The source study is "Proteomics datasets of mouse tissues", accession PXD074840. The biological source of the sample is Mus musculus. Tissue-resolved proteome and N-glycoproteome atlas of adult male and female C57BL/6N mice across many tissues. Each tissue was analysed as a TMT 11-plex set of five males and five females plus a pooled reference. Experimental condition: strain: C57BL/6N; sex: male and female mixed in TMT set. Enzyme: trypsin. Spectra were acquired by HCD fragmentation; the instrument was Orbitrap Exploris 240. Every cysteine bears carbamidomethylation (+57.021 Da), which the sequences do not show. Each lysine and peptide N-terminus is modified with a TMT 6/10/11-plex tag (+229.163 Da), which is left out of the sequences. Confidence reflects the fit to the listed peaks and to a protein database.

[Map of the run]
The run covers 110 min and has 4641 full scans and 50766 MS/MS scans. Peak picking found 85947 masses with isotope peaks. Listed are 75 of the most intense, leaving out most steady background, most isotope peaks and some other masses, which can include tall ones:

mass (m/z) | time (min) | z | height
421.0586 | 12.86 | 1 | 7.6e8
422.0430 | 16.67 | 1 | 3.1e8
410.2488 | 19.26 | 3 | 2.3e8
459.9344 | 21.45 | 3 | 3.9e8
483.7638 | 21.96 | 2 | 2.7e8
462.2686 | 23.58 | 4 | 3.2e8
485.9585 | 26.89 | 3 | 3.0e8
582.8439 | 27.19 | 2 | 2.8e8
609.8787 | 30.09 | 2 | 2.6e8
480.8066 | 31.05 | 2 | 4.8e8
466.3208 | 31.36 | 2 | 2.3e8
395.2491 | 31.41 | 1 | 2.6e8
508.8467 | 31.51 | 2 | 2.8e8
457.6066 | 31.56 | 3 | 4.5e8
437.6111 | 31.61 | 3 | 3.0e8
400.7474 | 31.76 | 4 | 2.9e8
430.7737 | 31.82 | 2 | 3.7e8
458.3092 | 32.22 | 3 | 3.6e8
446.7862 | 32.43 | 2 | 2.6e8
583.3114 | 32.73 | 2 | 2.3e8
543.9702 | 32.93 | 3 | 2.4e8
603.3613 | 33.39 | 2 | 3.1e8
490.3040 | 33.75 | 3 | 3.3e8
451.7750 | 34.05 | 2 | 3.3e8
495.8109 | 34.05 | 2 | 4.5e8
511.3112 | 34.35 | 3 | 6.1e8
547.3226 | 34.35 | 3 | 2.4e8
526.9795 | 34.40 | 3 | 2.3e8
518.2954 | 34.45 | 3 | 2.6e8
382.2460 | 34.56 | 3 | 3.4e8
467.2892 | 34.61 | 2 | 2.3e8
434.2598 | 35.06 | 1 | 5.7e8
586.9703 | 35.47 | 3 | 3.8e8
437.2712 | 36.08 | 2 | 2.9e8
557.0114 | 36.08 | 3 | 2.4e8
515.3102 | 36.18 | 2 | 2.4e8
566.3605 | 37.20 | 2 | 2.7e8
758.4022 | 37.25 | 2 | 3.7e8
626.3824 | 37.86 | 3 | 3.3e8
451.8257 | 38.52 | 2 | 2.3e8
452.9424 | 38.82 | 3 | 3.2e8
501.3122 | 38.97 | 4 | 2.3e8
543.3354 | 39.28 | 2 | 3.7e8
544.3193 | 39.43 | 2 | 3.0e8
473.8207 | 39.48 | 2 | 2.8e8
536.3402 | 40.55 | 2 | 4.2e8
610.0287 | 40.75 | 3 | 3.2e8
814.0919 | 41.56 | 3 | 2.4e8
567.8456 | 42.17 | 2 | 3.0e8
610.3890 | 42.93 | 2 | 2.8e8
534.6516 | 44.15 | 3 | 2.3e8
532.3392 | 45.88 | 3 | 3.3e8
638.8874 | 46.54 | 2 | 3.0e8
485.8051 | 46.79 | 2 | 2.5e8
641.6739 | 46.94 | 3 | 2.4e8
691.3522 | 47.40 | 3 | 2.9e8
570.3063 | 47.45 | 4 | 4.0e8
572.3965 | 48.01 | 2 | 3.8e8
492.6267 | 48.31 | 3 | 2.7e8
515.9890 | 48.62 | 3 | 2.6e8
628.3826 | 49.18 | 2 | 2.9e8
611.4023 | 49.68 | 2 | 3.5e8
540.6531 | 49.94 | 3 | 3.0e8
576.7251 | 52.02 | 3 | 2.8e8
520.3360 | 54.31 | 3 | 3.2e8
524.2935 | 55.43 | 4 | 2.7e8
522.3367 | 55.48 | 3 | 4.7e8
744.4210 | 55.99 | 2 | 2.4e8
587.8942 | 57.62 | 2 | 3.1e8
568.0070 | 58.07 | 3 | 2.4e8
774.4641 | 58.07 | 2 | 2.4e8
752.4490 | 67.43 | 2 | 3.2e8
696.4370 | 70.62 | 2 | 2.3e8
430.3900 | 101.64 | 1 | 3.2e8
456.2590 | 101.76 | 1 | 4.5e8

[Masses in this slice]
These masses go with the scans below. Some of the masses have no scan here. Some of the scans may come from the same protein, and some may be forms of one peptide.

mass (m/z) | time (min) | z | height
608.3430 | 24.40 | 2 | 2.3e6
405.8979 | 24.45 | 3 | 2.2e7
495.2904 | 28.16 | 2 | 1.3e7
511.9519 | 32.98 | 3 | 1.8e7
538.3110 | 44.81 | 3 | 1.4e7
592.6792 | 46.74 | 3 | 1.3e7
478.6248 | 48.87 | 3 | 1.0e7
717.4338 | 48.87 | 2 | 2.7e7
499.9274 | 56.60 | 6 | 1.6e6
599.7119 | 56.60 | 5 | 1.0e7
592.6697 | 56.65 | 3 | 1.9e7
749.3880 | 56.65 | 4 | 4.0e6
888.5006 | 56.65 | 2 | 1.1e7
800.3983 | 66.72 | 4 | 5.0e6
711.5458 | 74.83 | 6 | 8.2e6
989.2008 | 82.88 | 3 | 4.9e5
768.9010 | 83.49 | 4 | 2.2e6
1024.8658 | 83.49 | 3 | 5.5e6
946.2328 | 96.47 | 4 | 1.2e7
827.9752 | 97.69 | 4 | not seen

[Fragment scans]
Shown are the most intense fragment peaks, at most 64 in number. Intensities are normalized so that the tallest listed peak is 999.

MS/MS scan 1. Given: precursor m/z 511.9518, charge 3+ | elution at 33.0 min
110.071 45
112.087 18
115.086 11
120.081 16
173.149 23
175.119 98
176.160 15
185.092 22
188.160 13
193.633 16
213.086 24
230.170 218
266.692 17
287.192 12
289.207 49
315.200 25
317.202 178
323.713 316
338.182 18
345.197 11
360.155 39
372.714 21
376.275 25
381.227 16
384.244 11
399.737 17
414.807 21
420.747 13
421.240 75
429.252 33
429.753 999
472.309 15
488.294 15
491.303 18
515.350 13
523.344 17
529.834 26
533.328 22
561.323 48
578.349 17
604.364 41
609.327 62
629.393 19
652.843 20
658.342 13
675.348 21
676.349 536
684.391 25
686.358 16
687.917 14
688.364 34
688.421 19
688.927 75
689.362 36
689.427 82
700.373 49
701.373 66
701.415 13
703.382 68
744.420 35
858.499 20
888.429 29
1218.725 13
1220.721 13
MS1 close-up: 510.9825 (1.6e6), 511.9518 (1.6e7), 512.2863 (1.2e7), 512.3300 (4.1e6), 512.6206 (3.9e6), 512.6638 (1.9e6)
Annotation: 429.753 y(5)(2+); 676.349 b(4); 323.713 y(3)(2+); 230.170 tag ion; 317.202 b(1); 175.119 y(1); 421.240 y(5)-NH3(2+); 609.327 y(8)(2+); 289.207 a(1); 561.323 b(3); 360.155 PFD internal; 744.420 y(4)-NH3; 888.429 b(6); 684.391 PDNK internal; 315.200 y(3)-NH3(2+); 213.086 DP internal; 185.092 DP-CO internal; 533.328 a(3); 372.714 y(4)-NH3(2+); 858.499 y(5); 629.393 y(3)-NH3; 112.087 imm(R-NH3); 266.692 y(2)(2+); 120.081 imm(F); 381.227 y(4)(2+); 472.309 NK internal; 420.747 y(5)-H2O(2+); 658.342 b(4)-H2O; 515.350 y(2)-NH3
Proposed peptide: SPFDPDNKR
Posterior probability: 99%
Source protein: Sarcosine dehydrogenase, mitochondrial (Sardh, Q99LB7)

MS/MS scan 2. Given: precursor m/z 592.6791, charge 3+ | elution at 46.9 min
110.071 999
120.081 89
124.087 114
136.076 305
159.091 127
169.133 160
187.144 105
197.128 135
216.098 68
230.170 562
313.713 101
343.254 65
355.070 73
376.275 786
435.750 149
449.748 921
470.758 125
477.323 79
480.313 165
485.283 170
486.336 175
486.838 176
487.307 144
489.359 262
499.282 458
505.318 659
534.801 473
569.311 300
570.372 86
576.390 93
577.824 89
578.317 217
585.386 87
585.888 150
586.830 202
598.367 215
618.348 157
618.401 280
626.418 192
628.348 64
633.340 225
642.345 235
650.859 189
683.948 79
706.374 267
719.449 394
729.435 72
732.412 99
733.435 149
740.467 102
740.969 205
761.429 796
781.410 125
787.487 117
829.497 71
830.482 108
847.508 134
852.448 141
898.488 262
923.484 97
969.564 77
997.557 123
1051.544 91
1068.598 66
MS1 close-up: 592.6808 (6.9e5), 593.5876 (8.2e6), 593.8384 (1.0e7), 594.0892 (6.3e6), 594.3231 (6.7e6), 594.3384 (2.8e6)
Annotation: 110.071 imm(H); 376.275 y(1); 230.170 tag ion; 136.076 imm(Y); 489.359 y(2); 626.418 y(3); 618.348 b(4); 852.448 b(6); 781.410 b(5); 313.713 y(3)(2+); 923.484 b(7); 1051.544 b(8)
Proposed peptide: MGVTYAAQVHLK
Posterior probability: 99%
Source protein: Sarcosine dehydrogenase, mitochondrial (Sardh, Q99LB7)

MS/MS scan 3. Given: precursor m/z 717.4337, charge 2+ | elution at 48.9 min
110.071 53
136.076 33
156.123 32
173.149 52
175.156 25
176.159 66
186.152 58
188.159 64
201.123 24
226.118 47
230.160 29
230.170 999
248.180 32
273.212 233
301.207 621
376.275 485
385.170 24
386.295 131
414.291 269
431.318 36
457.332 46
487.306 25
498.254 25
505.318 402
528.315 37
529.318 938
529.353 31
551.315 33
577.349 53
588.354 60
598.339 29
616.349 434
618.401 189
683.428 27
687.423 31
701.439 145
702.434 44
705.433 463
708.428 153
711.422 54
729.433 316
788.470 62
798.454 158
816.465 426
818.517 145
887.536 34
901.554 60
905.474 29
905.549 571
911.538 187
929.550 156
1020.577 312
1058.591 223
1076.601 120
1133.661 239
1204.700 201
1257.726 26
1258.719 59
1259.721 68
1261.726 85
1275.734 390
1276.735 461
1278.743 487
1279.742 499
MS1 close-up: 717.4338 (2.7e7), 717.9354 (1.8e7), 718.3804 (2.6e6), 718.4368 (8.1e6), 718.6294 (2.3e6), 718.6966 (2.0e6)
Annotation: 230.170 tag ion; 529.318 b(3); 301.207 b(1); 905.549 y(6); 376.275 y(1); 705.433 y(4); 616.349 b(4); 816.465 b(6); 505.318 y(2); 729.433 b(5); 1020.577 y(7); 414.291 b(2); 1133.661 y(8); 273.212 a(1); 1058.591 b(8); 618.401 y(3); 911.538 b(7)-H2O; 798.454 b(6)-H2O; 929.550 b(7); 708.428 p-H2O(2+); 818.517 y(5); 701.439 a(5); 386.295 a(2); 788.470 a(6); 588.354 a(4); 901.554 a(7); 711.422 b(5)-H2O; 887.536 y(6)-H2O; 687.423 y(4)-H2O; 598.339 b(4)-H2O; 487.306 y(2)-H2O; 201.123 SL internal
Proposed peptide: AIDSLSIEK
Posterior probability: 99%
Source protein: Sarcosine dehydrogenase, mitochondrial (Sardh, Q99LB7)

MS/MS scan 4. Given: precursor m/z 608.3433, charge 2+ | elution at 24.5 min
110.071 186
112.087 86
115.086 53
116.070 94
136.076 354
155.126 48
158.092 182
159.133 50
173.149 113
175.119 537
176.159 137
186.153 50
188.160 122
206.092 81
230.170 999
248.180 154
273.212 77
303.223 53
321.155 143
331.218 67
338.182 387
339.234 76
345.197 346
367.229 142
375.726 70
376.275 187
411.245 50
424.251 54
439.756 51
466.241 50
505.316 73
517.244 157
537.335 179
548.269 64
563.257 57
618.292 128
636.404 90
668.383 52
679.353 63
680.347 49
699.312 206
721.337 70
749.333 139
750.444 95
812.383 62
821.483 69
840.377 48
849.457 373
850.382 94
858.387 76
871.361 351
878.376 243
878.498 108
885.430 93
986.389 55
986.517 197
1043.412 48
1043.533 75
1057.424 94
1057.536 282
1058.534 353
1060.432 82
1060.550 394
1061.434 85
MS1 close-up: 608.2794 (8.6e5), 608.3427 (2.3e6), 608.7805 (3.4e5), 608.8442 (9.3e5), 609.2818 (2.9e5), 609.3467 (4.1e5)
Annotation: 230.170 tag ion; 175.119 y(1); 338.182 y(2); 849.457 y(8); 136.076 imm(Y); 110.071 imm(H); 158.092 y(1)-NH3; 537.335 b(3); 321.155 y(2)-NH3; 367.229 b(1); 878.498 b(7); 750.444 b(5); 636.404 b(4); 112.087 imm(R-NH3); 339.234 a(1); 375.726 b(5)(2+); 821.483 b(6); 679.353 y(6); 563.257 y(5)-NH3; 424.251 b(2); 439.756 b(7)(2+); 411.245 b(6)(2+); 466.241 y(4)
Proposed peptide: HGLVNAGYR
Posterior probability: 99%
Source protein: Sarcosine dehydrogenase, mitochondrial (Sardh, Q99LB7)

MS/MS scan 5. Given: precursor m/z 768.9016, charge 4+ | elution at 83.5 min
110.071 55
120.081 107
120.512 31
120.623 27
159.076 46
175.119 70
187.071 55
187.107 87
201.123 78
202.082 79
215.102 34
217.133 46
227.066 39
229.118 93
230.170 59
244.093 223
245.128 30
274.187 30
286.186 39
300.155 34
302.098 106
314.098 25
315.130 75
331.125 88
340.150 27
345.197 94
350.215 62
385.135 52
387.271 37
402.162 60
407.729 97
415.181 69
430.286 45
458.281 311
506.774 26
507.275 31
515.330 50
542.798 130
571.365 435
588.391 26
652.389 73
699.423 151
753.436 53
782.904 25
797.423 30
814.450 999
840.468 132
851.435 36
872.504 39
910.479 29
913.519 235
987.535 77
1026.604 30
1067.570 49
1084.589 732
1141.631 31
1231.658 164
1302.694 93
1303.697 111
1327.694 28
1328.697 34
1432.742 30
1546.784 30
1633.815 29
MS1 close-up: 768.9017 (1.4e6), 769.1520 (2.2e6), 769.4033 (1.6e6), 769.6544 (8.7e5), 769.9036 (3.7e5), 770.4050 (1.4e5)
Annotation: 814.450 b(5); 1084.589 y(9); 571.365 b(3); 458.281 b(2); 913.519 b(6); 244.093 QD internal; 1231.658 y(10); 699.423 b(4); 840.468 y(7); 542.798 y(9)(2+); 1303.697 y(11) M+1; 120.081 imm(F); 302.098 DAD internal; 345.197 b(1); 1302.694 y(11); 229.118 LD internal; 331.125 SNE internal; 187.107 DV-CO internal; 202.082 SN internal; 201.123 LS internal; 987.535 y(8); 315.130 NEA internal; 652.389 y(5); 175.119 y(1); 415.181 LDAD internal; 402.162 SNEA internal; 230.170 tag ion; 110.071 imm(H); 187.071 DA internal; 753.436 y(6); 515.330 y(4); 1067.570 y(9)-NH3; 217.133 FP-CO internal; 159.076 DA-CO internal; 430.286 a(2); 387.271 y(3); 300.155 LDA internal; 1328.697 b(10) M+1; 215.102 DV internal; 1141.631 b(8); 274.187 y(2); 245.128 FP internal; 797.423 b(5)-NH3; 1026.604 b(7); 1327.694 b(10)
Proposed peptide: DILQDVLDADLSNEAFPFSTHQLVR
Posterior probability: 99%
Source protein: Sarcosine dehydrogenase, mitochondrial (Sardh, Q99LB7)

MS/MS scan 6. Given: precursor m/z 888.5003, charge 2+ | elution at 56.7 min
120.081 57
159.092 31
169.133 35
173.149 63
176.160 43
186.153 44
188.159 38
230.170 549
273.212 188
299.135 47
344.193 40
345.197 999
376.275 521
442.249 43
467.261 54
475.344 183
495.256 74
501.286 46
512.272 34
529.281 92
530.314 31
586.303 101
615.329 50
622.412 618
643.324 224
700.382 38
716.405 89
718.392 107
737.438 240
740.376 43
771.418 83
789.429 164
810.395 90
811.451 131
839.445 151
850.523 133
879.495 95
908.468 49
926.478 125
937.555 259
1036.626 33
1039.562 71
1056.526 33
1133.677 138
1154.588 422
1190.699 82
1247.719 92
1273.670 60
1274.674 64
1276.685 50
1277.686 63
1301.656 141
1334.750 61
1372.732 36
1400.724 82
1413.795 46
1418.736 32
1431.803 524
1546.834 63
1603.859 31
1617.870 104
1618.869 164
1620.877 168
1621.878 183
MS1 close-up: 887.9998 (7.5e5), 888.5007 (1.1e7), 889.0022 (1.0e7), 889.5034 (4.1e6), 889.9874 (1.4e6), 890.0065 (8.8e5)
Annotation: 345.197 b(1); 622.412 y(3); 230.170 tag ion; 1431.803 y(12); 376.275 y(1); 1154.588 b(10); 937.555 y(6); 737.438 y(4); 643.324 b(5); 475.344 y(2); 839.445 b(7); 1301.656 b(11); 1133.677 y(8); 850.523 y(5); 811.451 a(7); 926.478 b(8); 586.303 b(4); 879.495 p-H2O(2+); 1247.719 y(10); 529.281 b(3); 716.405 y(12)(2+); 1400.724 b(12); 1190.699 y(9); 495.256 PSGGPV internal; 1039.562 b(9); 1334.750 y(11); 120.081 imm(F); 615.329 a(5); 908.468 b(8)-H2O; 299.135 PSGG internal; 501.286 a(3); 1413.795 y(12)-H2O; 442.249 b(2); 740.376 b(6); 1372.732 a(12); 512.272 PVSLD internal; 1036.626 y(7)
Proposed peptide: DPSGGPVSLDFVK
Posterior probability: 99%
Source protein: Sarcosine dehydrogenase, mitochondrial (Sardh, Q99LB7)

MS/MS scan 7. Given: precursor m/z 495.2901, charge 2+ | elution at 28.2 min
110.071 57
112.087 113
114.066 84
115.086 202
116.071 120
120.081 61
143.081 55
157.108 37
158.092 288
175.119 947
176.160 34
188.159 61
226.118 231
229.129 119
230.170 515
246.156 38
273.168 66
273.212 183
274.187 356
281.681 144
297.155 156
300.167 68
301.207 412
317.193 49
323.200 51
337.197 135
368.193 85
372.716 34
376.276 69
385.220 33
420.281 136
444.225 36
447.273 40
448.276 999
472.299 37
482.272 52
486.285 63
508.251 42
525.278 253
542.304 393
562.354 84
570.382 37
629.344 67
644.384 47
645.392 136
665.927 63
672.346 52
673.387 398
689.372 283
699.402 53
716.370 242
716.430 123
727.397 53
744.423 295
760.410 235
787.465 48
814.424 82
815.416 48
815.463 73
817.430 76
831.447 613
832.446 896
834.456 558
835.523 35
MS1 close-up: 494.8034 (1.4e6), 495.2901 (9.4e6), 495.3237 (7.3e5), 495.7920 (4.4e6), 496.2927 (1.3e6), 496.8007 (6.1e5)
Annotation: 448.276 b(2); 175.119 y(1); 230.170 tag ion; 301.207 b(1); 673.387 b(4); 542.304 y(5); 744.423 b(5); 158.092 y(1)-NH3; 689.372 y(6); 525.278 y(5)-NH3; 226.118 PQ internal; 115.086 AA-CO internal; 273.212 a(1); 297.155 PQA internal; 420.281 a(2); 645.392 a(4); 716.430 a(5); 229.129 y(2)-NH3; 112.087 imm(R-NH3); 368.193 PQAA internal; 815.463 b(6); 300.167 y(3)-NH3; 486.285 p-H2O(2+); 120.081 imm(F); 143.081 AA internal; 727.397 b(5)-NH3; 672.346 y(6)-NH3; 317.193 y(3); 787.465 a(6); 246.156 y(2); 157.108 y(1)-H2O; 444.225 FPQA internal
Proposed peptide: AFPQAAR
Posterior probability: 99%
Source protein: Mpv17-like protein (Mpv17l, Q99MS3)

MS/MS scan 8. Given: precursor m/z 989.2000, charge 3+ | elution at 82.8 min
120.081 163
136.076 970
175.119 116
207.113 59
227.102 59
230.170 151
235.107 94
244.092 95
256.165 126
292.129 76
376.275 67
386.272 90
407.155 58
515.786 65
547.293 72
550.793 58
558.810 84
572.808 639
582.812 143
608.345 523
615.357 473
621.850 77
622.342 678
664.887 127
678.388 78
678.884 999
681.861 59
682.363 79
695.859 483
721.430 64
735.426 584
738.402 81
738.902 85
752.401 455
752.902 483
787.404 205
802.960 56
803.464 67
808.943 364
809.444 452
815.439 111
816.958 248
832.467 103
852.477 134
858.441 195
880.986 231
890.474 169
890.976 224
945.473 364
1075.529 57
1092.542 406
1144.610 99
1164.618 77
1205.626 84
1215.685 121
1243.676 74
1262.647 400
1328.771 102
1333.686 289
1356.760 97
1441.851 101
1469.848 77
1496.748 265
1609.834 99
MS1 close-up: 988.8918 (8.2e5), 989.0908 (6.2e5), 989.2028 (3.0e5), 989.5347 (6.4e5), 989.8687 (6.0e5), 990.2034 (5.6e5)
Annotation: 678.884 b(9)(2+); 136.076 imm(Y); 622.342 b(8)(2+); 572.808 b(7)(2+); 735.426 b(10)(2+); 615.357 y(5); 1092.542 y(10); 1262.647 y(12); 945.473 y(9); 1333.686 y(13); 1496.748 y(14); 816.958 b(11)(2+); 880.986 b(13)(2+); 787.404 y(7); 858.441 y(8); 120.081 imm(F); 230.170 tag ion; 852.477 b(12)(2+); 1215.685 a(8); 175.119 y(1); 815.439 b(4)-NH3; 832.467 b(4); 1328.771 a(9); 1441.851 a(10); 1609.834 y(15); 1144.610 b(7); 1356.760 b(9); 244.092 AGD internal; 235.107 YA internal; 386.272 b(1); 1205.626 y(11); 1469.848 b(10); 292.129 YAG internal; 1243.676 b(8); 515.786 b(6)(2+); 207.113 YA-CO internal
Proposed peptide: RYPWPTNVLLYAGLFSAGDALQQR
Posterior probability: 99%
Source protein: Mpv17-like protein (Mpv17l, Q99MS3)

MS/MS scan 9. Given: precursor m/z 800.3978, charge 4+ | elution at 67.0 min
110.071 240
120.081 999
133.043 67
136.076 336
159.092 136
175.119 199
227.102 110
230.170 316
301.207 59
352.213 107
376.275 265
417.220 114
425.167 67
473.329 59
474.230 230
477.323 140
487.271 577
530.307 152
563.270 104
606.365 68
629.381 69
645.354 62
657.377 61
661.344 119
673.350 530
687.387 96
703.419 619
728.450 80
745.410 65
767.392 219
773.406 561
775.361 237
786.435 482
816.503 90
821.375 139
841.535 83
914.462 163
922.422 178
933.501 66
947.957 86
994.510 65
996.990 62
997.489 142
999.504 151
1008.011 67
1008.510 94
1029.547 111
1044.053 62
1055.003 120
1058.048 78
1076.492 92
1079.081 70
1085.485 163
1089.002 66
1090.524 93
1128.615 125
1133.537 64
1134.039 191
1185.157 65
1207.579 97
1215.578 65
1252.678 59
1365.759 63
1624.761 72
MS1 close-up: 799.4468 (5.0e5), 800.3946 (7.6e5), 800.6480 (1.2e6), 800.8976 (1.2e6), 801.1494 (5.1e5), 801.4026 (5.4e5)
Annotation: 120.081 imm(F); 487.271 b(3); 673.350 b(4); 786.435 b(5); 136.076 imm(Y); 230.170 tag ion; 175.119 y(1); 922.422 y(7); 1085.485 y(8); 530.307 y(4); 999.504 b(17)-NH3(2+); 997.489 y(17)(2+) M+1; 821.375 y(6); 159.092 imm(W); 661.344 y(5); 417.220 y(3); 1008.510 b(17)(2+) M+1; 1008.011 b(17)(2+); 133.043 imm(C(cam)); 933.501 b(6); 1133.537 y(20)(2+); 996.990 y(17)(2+); 645.354 a(4); 301.207 b(1)
Proposed peptide: AADWLFSADVNRPPGSTVYTCMLNQR
Posterior probability: 99%
Source protein: Sarcosine dehydrogenase, mitochondrial (Sardh, Q99LB7)

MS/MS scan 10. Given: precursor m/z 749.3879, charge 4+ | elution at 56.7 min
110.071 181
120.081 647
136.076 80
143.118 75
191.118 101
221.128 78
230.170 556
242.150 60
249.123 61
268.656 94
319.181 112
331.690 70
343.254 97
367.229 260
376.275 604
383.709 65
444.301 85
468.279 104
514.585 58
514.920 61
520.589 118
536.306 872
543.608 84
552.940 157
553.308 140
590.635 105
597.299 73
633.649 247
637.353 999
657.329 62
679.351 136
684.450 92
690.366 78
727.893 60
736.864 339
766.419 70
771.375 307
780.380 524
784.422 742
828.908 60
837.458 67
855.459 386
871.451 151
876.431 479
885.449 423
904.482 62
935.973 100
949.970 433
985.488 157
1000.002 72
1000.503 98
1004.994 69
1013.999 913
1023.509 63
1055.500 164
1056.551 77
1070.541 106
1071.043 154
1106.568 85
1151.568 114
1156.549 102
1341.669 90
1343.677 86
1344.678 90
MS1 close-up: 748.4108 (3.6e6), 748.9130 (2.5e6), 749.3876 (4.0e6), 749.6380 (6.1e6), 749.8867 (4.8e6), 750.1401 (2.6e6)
Annotation: 637.353 y(3); 1013.999 b(16)(2+); 536.306 y(2); 784.422 y(4); 120.081 imm(F); 376.275 y(1); 230.170 tag ion; 780.380 b(11)(2+); 876.431 b(5); 949.970 b(14)(2+); 885.449 b(13)(2+); 855.459 y(5); 736.864 b(10)(2+); 771.375 b(11)-H2O(2+); 367.229 b(1); 633.649 b(14)(3+); 110.071 imm(H); 552.940 b(12)(3+); 985.488 b(15)(2+); 1071.043 b(17)(2+) M+1; 553.308 b(2); 679.351 b(9)(2+); 520.589 b(11)(3+); 319.181 y(3)(2+); 1070.541 b(17)(2+); 590.635 b(13)(3+); 268.656 y(2)(2+); 221.128 FT-CO internal; 690.366 b(3); 1004.994 b(16)-H2O(2+); 383.709 y(4)-H2O(2+); 657.329 b(15)(3+); 249.123 FT internal; 828.908 b(12)(2+); 242.150 AGL internal
Proposed peptide: HWHADLRPDDSPLEAGLAFTCK
Posterior probability: 99%
Source protein: Sarcosine dehydrogenase, mitochondrial (Sardh, Q99LB7)

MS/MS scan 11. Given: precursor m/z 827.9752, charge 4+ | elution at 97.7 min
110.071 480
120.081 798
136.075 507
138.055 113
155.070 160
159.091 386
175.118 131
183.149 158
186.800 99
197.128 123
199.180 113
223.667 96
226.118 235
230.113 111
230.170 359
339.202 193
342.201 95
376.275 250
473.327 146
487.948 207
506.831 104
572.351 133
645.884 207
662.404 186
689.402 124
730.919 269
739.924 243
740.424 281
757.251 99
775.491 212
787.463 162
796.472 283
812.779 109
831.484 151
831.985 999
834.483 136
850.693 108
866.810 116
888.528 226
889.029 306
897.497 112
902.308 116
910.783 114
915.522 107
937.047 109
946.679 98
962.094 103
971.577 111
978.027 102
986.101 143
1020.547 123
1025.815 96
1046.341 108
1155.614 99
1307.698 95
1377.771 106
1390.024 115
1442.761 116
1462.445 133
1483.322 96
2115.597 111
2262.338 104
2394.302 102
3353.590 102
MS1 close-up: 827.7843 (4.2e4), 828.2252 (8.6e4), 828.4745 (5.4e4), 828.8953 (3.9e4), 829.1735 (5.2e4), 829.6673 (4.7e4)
Annotation: 831.985 b(11)(2+); 120.081 imm(F); 230.170 tag ion; 889.029 b(12)(2+) M+1; 796.472 b(10)(2+); 740.424 b(9)(2+) M+1; 730.919 b(9)-H2O(2+); 739.924 b(9)(2+); 888.528 b(12)(2+); 645.884 b(7)(2+); 339.202 PQL internal; 787.463 b(10)-H2O(2+); 572.351 b(6)(2+); 689.402 b(8)(2+); 506.831 b(5)(2+)
Proposed peptide: TKPNLMFSTLAIMSTM[Oxidation]TLPLAPQLIT at M+1
Posterior probability: 40%
Could also be: TKPNLMFSTLAIM[Oxidation]STMTLPLAPQLIT at M+1 (prob. 30%); something else (prob. 30%)
The doubt is over which residue is modified.
Source protein: NADH-ubiquinone oxidoreductase chain 2 (mt-Nd2, P03893), if the peptide is right

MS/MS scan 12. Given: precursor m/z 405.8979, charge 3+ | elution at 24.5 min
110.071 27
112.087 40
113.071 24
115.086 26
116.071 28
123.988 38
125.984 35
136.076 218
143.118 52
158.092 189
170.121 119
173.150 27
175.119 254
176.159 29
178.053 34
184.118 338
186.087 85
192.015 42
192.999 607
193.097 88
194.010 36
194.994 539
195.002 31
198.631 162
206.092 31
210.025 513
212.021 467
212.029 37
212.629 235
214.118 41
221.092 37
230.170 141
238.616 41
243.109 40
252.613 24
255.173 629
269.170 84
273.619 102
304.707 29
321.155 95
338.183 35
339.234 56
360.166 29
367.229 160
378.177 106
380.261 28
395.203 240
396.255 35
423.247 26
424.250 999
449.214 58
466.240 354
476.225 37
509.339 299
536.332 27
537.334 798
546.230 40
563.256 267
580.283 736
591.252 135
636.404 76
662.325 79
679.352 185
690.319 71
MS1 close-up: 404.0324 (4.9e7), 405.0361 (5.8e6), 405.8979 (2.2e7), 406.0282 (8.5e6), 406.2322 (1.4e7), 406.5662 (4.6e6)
The same neutral mass as scan 4, in a different charge state and at about the same time. Recurring here: scan 4's b(1), b(2), b(3), b(4), y(1), y(2), y(4) and y(6).
Annotation: 424.250 b(2); 537.334 b(3); 580.283 y(5); 466.240 y(4); 184.118 b(1)(2+); 509.339 a(3); 563.256 y(5)-NH3; 175.119 y(1); 395.203 y(3); 212.629 b(2)(2+); 136.076 imm(Y); 158.092 y(1)-NH3; 679.352 y(6); 367.229 b(1); 230.170 tag ion; 378.177 y(3)-NH3; 321.155 y(2)-NH3; 193.097 GY-CO internal; 186.087 NA internal; 269.170 b(3)(2+); 662.325 y(6)-NH3; 636.404 b(4); 449.214 y(4)-NH3; 339.234 a(1); 214.118 VN internal; 243.109 NAG internal; 112.087 imm(R-NH3); 221.092 GY internal; 338.183 y(2); 396.255 a(2); 110.071 imm(H)
Proposed peptide: HGLVNAGYR
Posterior probability: 99%
Source protein: Sarcosine dehydrogenase, mitochondrial (Sardh, Q99LB7)

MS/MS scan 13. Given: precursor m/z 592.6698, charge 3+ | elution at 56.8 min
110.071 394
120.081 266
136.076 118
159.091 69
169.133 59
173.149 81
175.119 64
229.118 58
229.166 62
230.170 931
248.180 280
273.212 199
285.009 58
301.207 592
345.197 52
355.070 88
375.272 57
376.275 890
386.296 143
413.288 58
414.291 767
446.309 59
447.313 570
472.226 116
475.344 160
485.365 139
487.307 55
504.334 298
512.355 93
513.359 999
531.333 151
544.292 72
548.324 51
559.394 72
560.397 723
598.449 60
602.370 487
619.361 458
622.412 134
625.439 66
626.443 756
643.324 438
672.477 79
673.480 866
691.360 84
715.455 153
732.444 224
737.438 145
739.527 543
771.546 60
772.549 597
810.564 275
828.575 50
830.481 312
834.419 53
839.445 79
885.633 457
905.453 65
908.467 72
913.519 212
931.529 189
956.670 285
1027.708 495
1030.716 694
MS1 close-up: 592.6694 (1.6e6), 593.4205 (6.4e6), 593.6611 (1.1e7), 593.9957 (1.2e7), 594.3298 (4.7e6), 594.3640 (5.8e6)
The same neutral mass as scan 6, at another charge and at about the same time. Shared peaks include scan 6's b(1), b(5), b(7), y(1), y(2), y(3) and y(4).
Annotation: 230.170 tag ion; 376.275 y(1); 643.324 b(5); 120.081 imm(F); 475.344 y(2); 737.438 y(4); 622.412 y(3); 839.445 b(7); 908.467 b(8)-H2O; 345.197 b(1)
Proposed peptide: DPSGGPVSLDFVK
Posterior probability: 90%
Source protein: Sarcosine dehydrogenase, mitochondrial (Sardh, Q99LB7)

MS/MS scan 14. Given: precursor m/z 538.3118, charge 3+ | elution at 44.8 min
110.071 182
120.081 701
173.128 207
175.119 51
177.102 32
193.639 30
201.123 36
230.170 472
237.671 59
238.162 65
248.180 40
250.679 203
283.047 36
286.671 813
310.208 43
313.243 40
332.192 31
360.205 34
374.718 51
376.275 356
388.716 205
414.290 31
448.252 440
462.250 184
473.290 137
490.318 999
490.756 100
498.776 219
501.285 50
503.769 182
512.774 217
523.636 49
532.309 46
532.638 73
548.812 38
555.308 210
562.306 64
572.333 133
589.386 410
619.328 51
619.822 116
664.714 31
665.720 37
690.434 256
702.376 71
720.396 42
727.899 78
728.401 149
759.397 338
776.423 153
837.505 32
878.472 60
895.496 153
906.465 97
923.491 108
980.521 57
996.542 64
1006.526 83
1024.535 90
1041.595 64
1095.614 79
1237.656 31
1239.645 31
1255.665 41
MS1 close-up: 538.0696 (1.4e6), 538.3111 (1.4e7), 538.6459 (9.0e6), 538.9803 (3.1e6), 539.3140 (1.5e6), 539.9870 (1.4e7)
Annotation: 490.318 y(2); 286.671 b(3)(2+); 120.081 imm(F); 230.170 tag ion; 589.386 y(3); 376.275 y(1); 759.397 b(5)-NH3; 690.434 y(4); 512.774 b(7)(2+); 555.308 b(3)-NH3; 173.128 TV-CO internal; 388.716 b(5)(2+); 462.250 b(6)(2+); 503.769 b(7)-H2O(2+); 776.423 b(5); 895.496 a(6); 473.290 y(2)-NH3; 572.333 b(3); 923.491 b(6); 906.465 b(6)-NH3; 1024.535 b(7); 1006.526 b(7)-H2O; 532.638 p-NH3(3+); 702.376 b(4)-NH3; 1041.595 y(7); 996.542 a(7); 562.306 b(8)(2+); 619.328 b(9)(2+); 532.309 p-H2O(3+); 201.123 TV internal; 360.205 b(4)(2+); 837.505 y(5); 1237.656 b(9); 193.639 b(1)(2+)
Proposed peptide: RADFGFTVNK
Posterior probability: 99%
Source protein: Sarcosine dehydrogenase, mitochondrial (Sardh, Q99LB7)

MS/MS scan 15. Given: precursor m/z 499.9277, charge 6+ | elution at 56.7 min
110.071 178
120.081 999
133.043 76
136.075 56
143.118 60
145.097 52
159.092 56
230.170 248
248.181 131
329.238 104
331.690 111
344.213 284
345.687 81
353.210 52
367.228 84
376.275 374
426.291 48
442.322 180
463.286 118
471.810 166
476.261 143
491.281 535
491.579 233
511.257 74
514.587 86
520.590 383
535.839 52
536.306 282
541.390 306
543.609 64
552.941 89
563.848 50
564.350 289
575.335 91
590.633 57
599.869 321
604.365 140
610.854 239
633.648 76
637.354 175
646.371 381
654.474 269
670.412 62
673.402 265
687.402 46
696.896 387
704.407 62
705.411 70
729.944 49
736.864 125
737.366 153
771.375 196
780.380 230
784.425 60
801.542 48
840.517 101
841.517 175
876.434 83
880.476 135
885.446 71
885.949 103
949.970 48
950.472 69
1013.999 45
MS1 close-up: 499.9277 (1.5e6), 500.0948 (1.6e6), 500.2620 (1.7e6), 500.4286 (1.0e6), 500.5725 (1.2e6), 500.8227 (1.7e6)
Same neutral mass as scan 10, in a different charge state and at about the same time. Shared peaks include that scan's b(13)(3+), b(14)(2+), b(14)(3+), b(16)(2+), y(1), y(2), y(3) and y(4).
Annotation: 120.081 imm(F); 520.590 b(11)(3+); 376.275 y(1); 536.306 y(2); 230.170 tag ion; 491.579 b(10)(3+); 780.380 b(11)(2+); 771.375 b(11)-H2O(2+); 110.071 imm(H); 637.354 y(3); 737.366 b(10)(2+) M+1; 476.261 y(6)-NH3(2+); 736.864 b(10)(2+); 885.949 b(13)(2+) M+1; 552.941 b(12)(3+); 367.228 b(1); 876.434 b(5); 345.687 b(3)(2+); 633.648 b(14)(3+); 133.043 imm(C(cam)); 885.446 b(13)(2+); 950.472 b(14)(2+) M+1; 784.425 y(4); 590.633 b(13)(3+); 159.092 imm(W); 949.970 b(14)(2+); 1013.999 b(16)(2+)
Proposed peptide: HWHADLRPDDSPLEAGLAFTCK
Posterior probability: 99%
Source protein: Sarcosine dehydrogenase, mitochondrial (Sardh, Q99LB7)

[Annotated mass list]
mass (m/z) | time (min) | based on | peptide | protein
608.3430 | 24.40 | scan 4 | HGLVNAGYR | Sardh
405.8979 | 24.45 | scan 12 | HGLVNAGYR | Sardh
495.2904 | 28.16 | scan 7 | AFPQAAR | Mpv17l
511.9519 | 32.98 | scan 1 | SPFDPDNKR | Sardh
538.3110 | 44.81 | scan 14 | RADFGFTVNK | Sardh
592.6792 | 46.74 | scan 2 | MGVTYAAQVHLK | Sardh
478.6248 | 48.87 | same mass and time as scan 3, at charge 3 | AIDSLSIEK | Sardh
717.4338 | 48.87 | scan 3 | AIDSLSIEK | Sardh
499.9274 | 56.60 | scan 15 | HWHADLRPDDSPLEAGLAFTCK | Sardh
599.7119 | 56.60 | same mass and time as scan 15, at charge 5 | HWHADLRPDDSPLEAGLAFTCK | Sardh
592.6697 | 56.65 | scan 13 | DPSGGPVSLDFVK | Sardh
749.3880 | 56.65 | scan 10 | HWHADLRPDDSPLEAGLAFTCK | Sardh
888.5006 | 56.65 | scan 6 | DPSGGPVSLDFVK | Sardh
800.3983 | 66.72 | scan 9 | AADWLFSADVNRPPGSTVYTCMLNQR | Sardh
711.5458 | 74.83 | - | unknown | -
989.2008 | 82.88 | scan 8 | RYPWPTNVLLYAGLFSAGDALQQR | Mpv17l
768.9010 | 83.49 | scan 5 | DILQDVLDADLSNEAFPFSTHQLVR | Sardh
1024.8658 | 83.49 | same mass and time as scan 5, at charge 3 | DILQDVLDADLSNEAFPFSTHQLVR | Sardh
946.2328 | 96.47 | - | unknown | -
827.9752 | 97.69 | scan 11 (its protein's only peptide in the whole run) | TKPNLMFSTLAIMSTM[Oxidation]TLPLAPQLIT at M+1 (only a guess) | mt-Nd2, if the peptide is right (rests on one peptide)

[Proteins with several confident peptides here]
- Scans 1, 2, 3, 4, 5, 6, 9, 10, 12, 13, 14 and 15: 9 peptides of Sarcosine dehydrogenase, mitochondrial (Sardh, Q99LB7). These scans cover residues 590-615, 693-717, 759-776, 780-801, 855-864, 873-885 and 894-914 of its 919 residues.
- Scans 7 and 8: 2 peptides of Mpv17-like protein (Mpv17l, Q99MS3). These scans cover residues 7-37 of its 194 residues.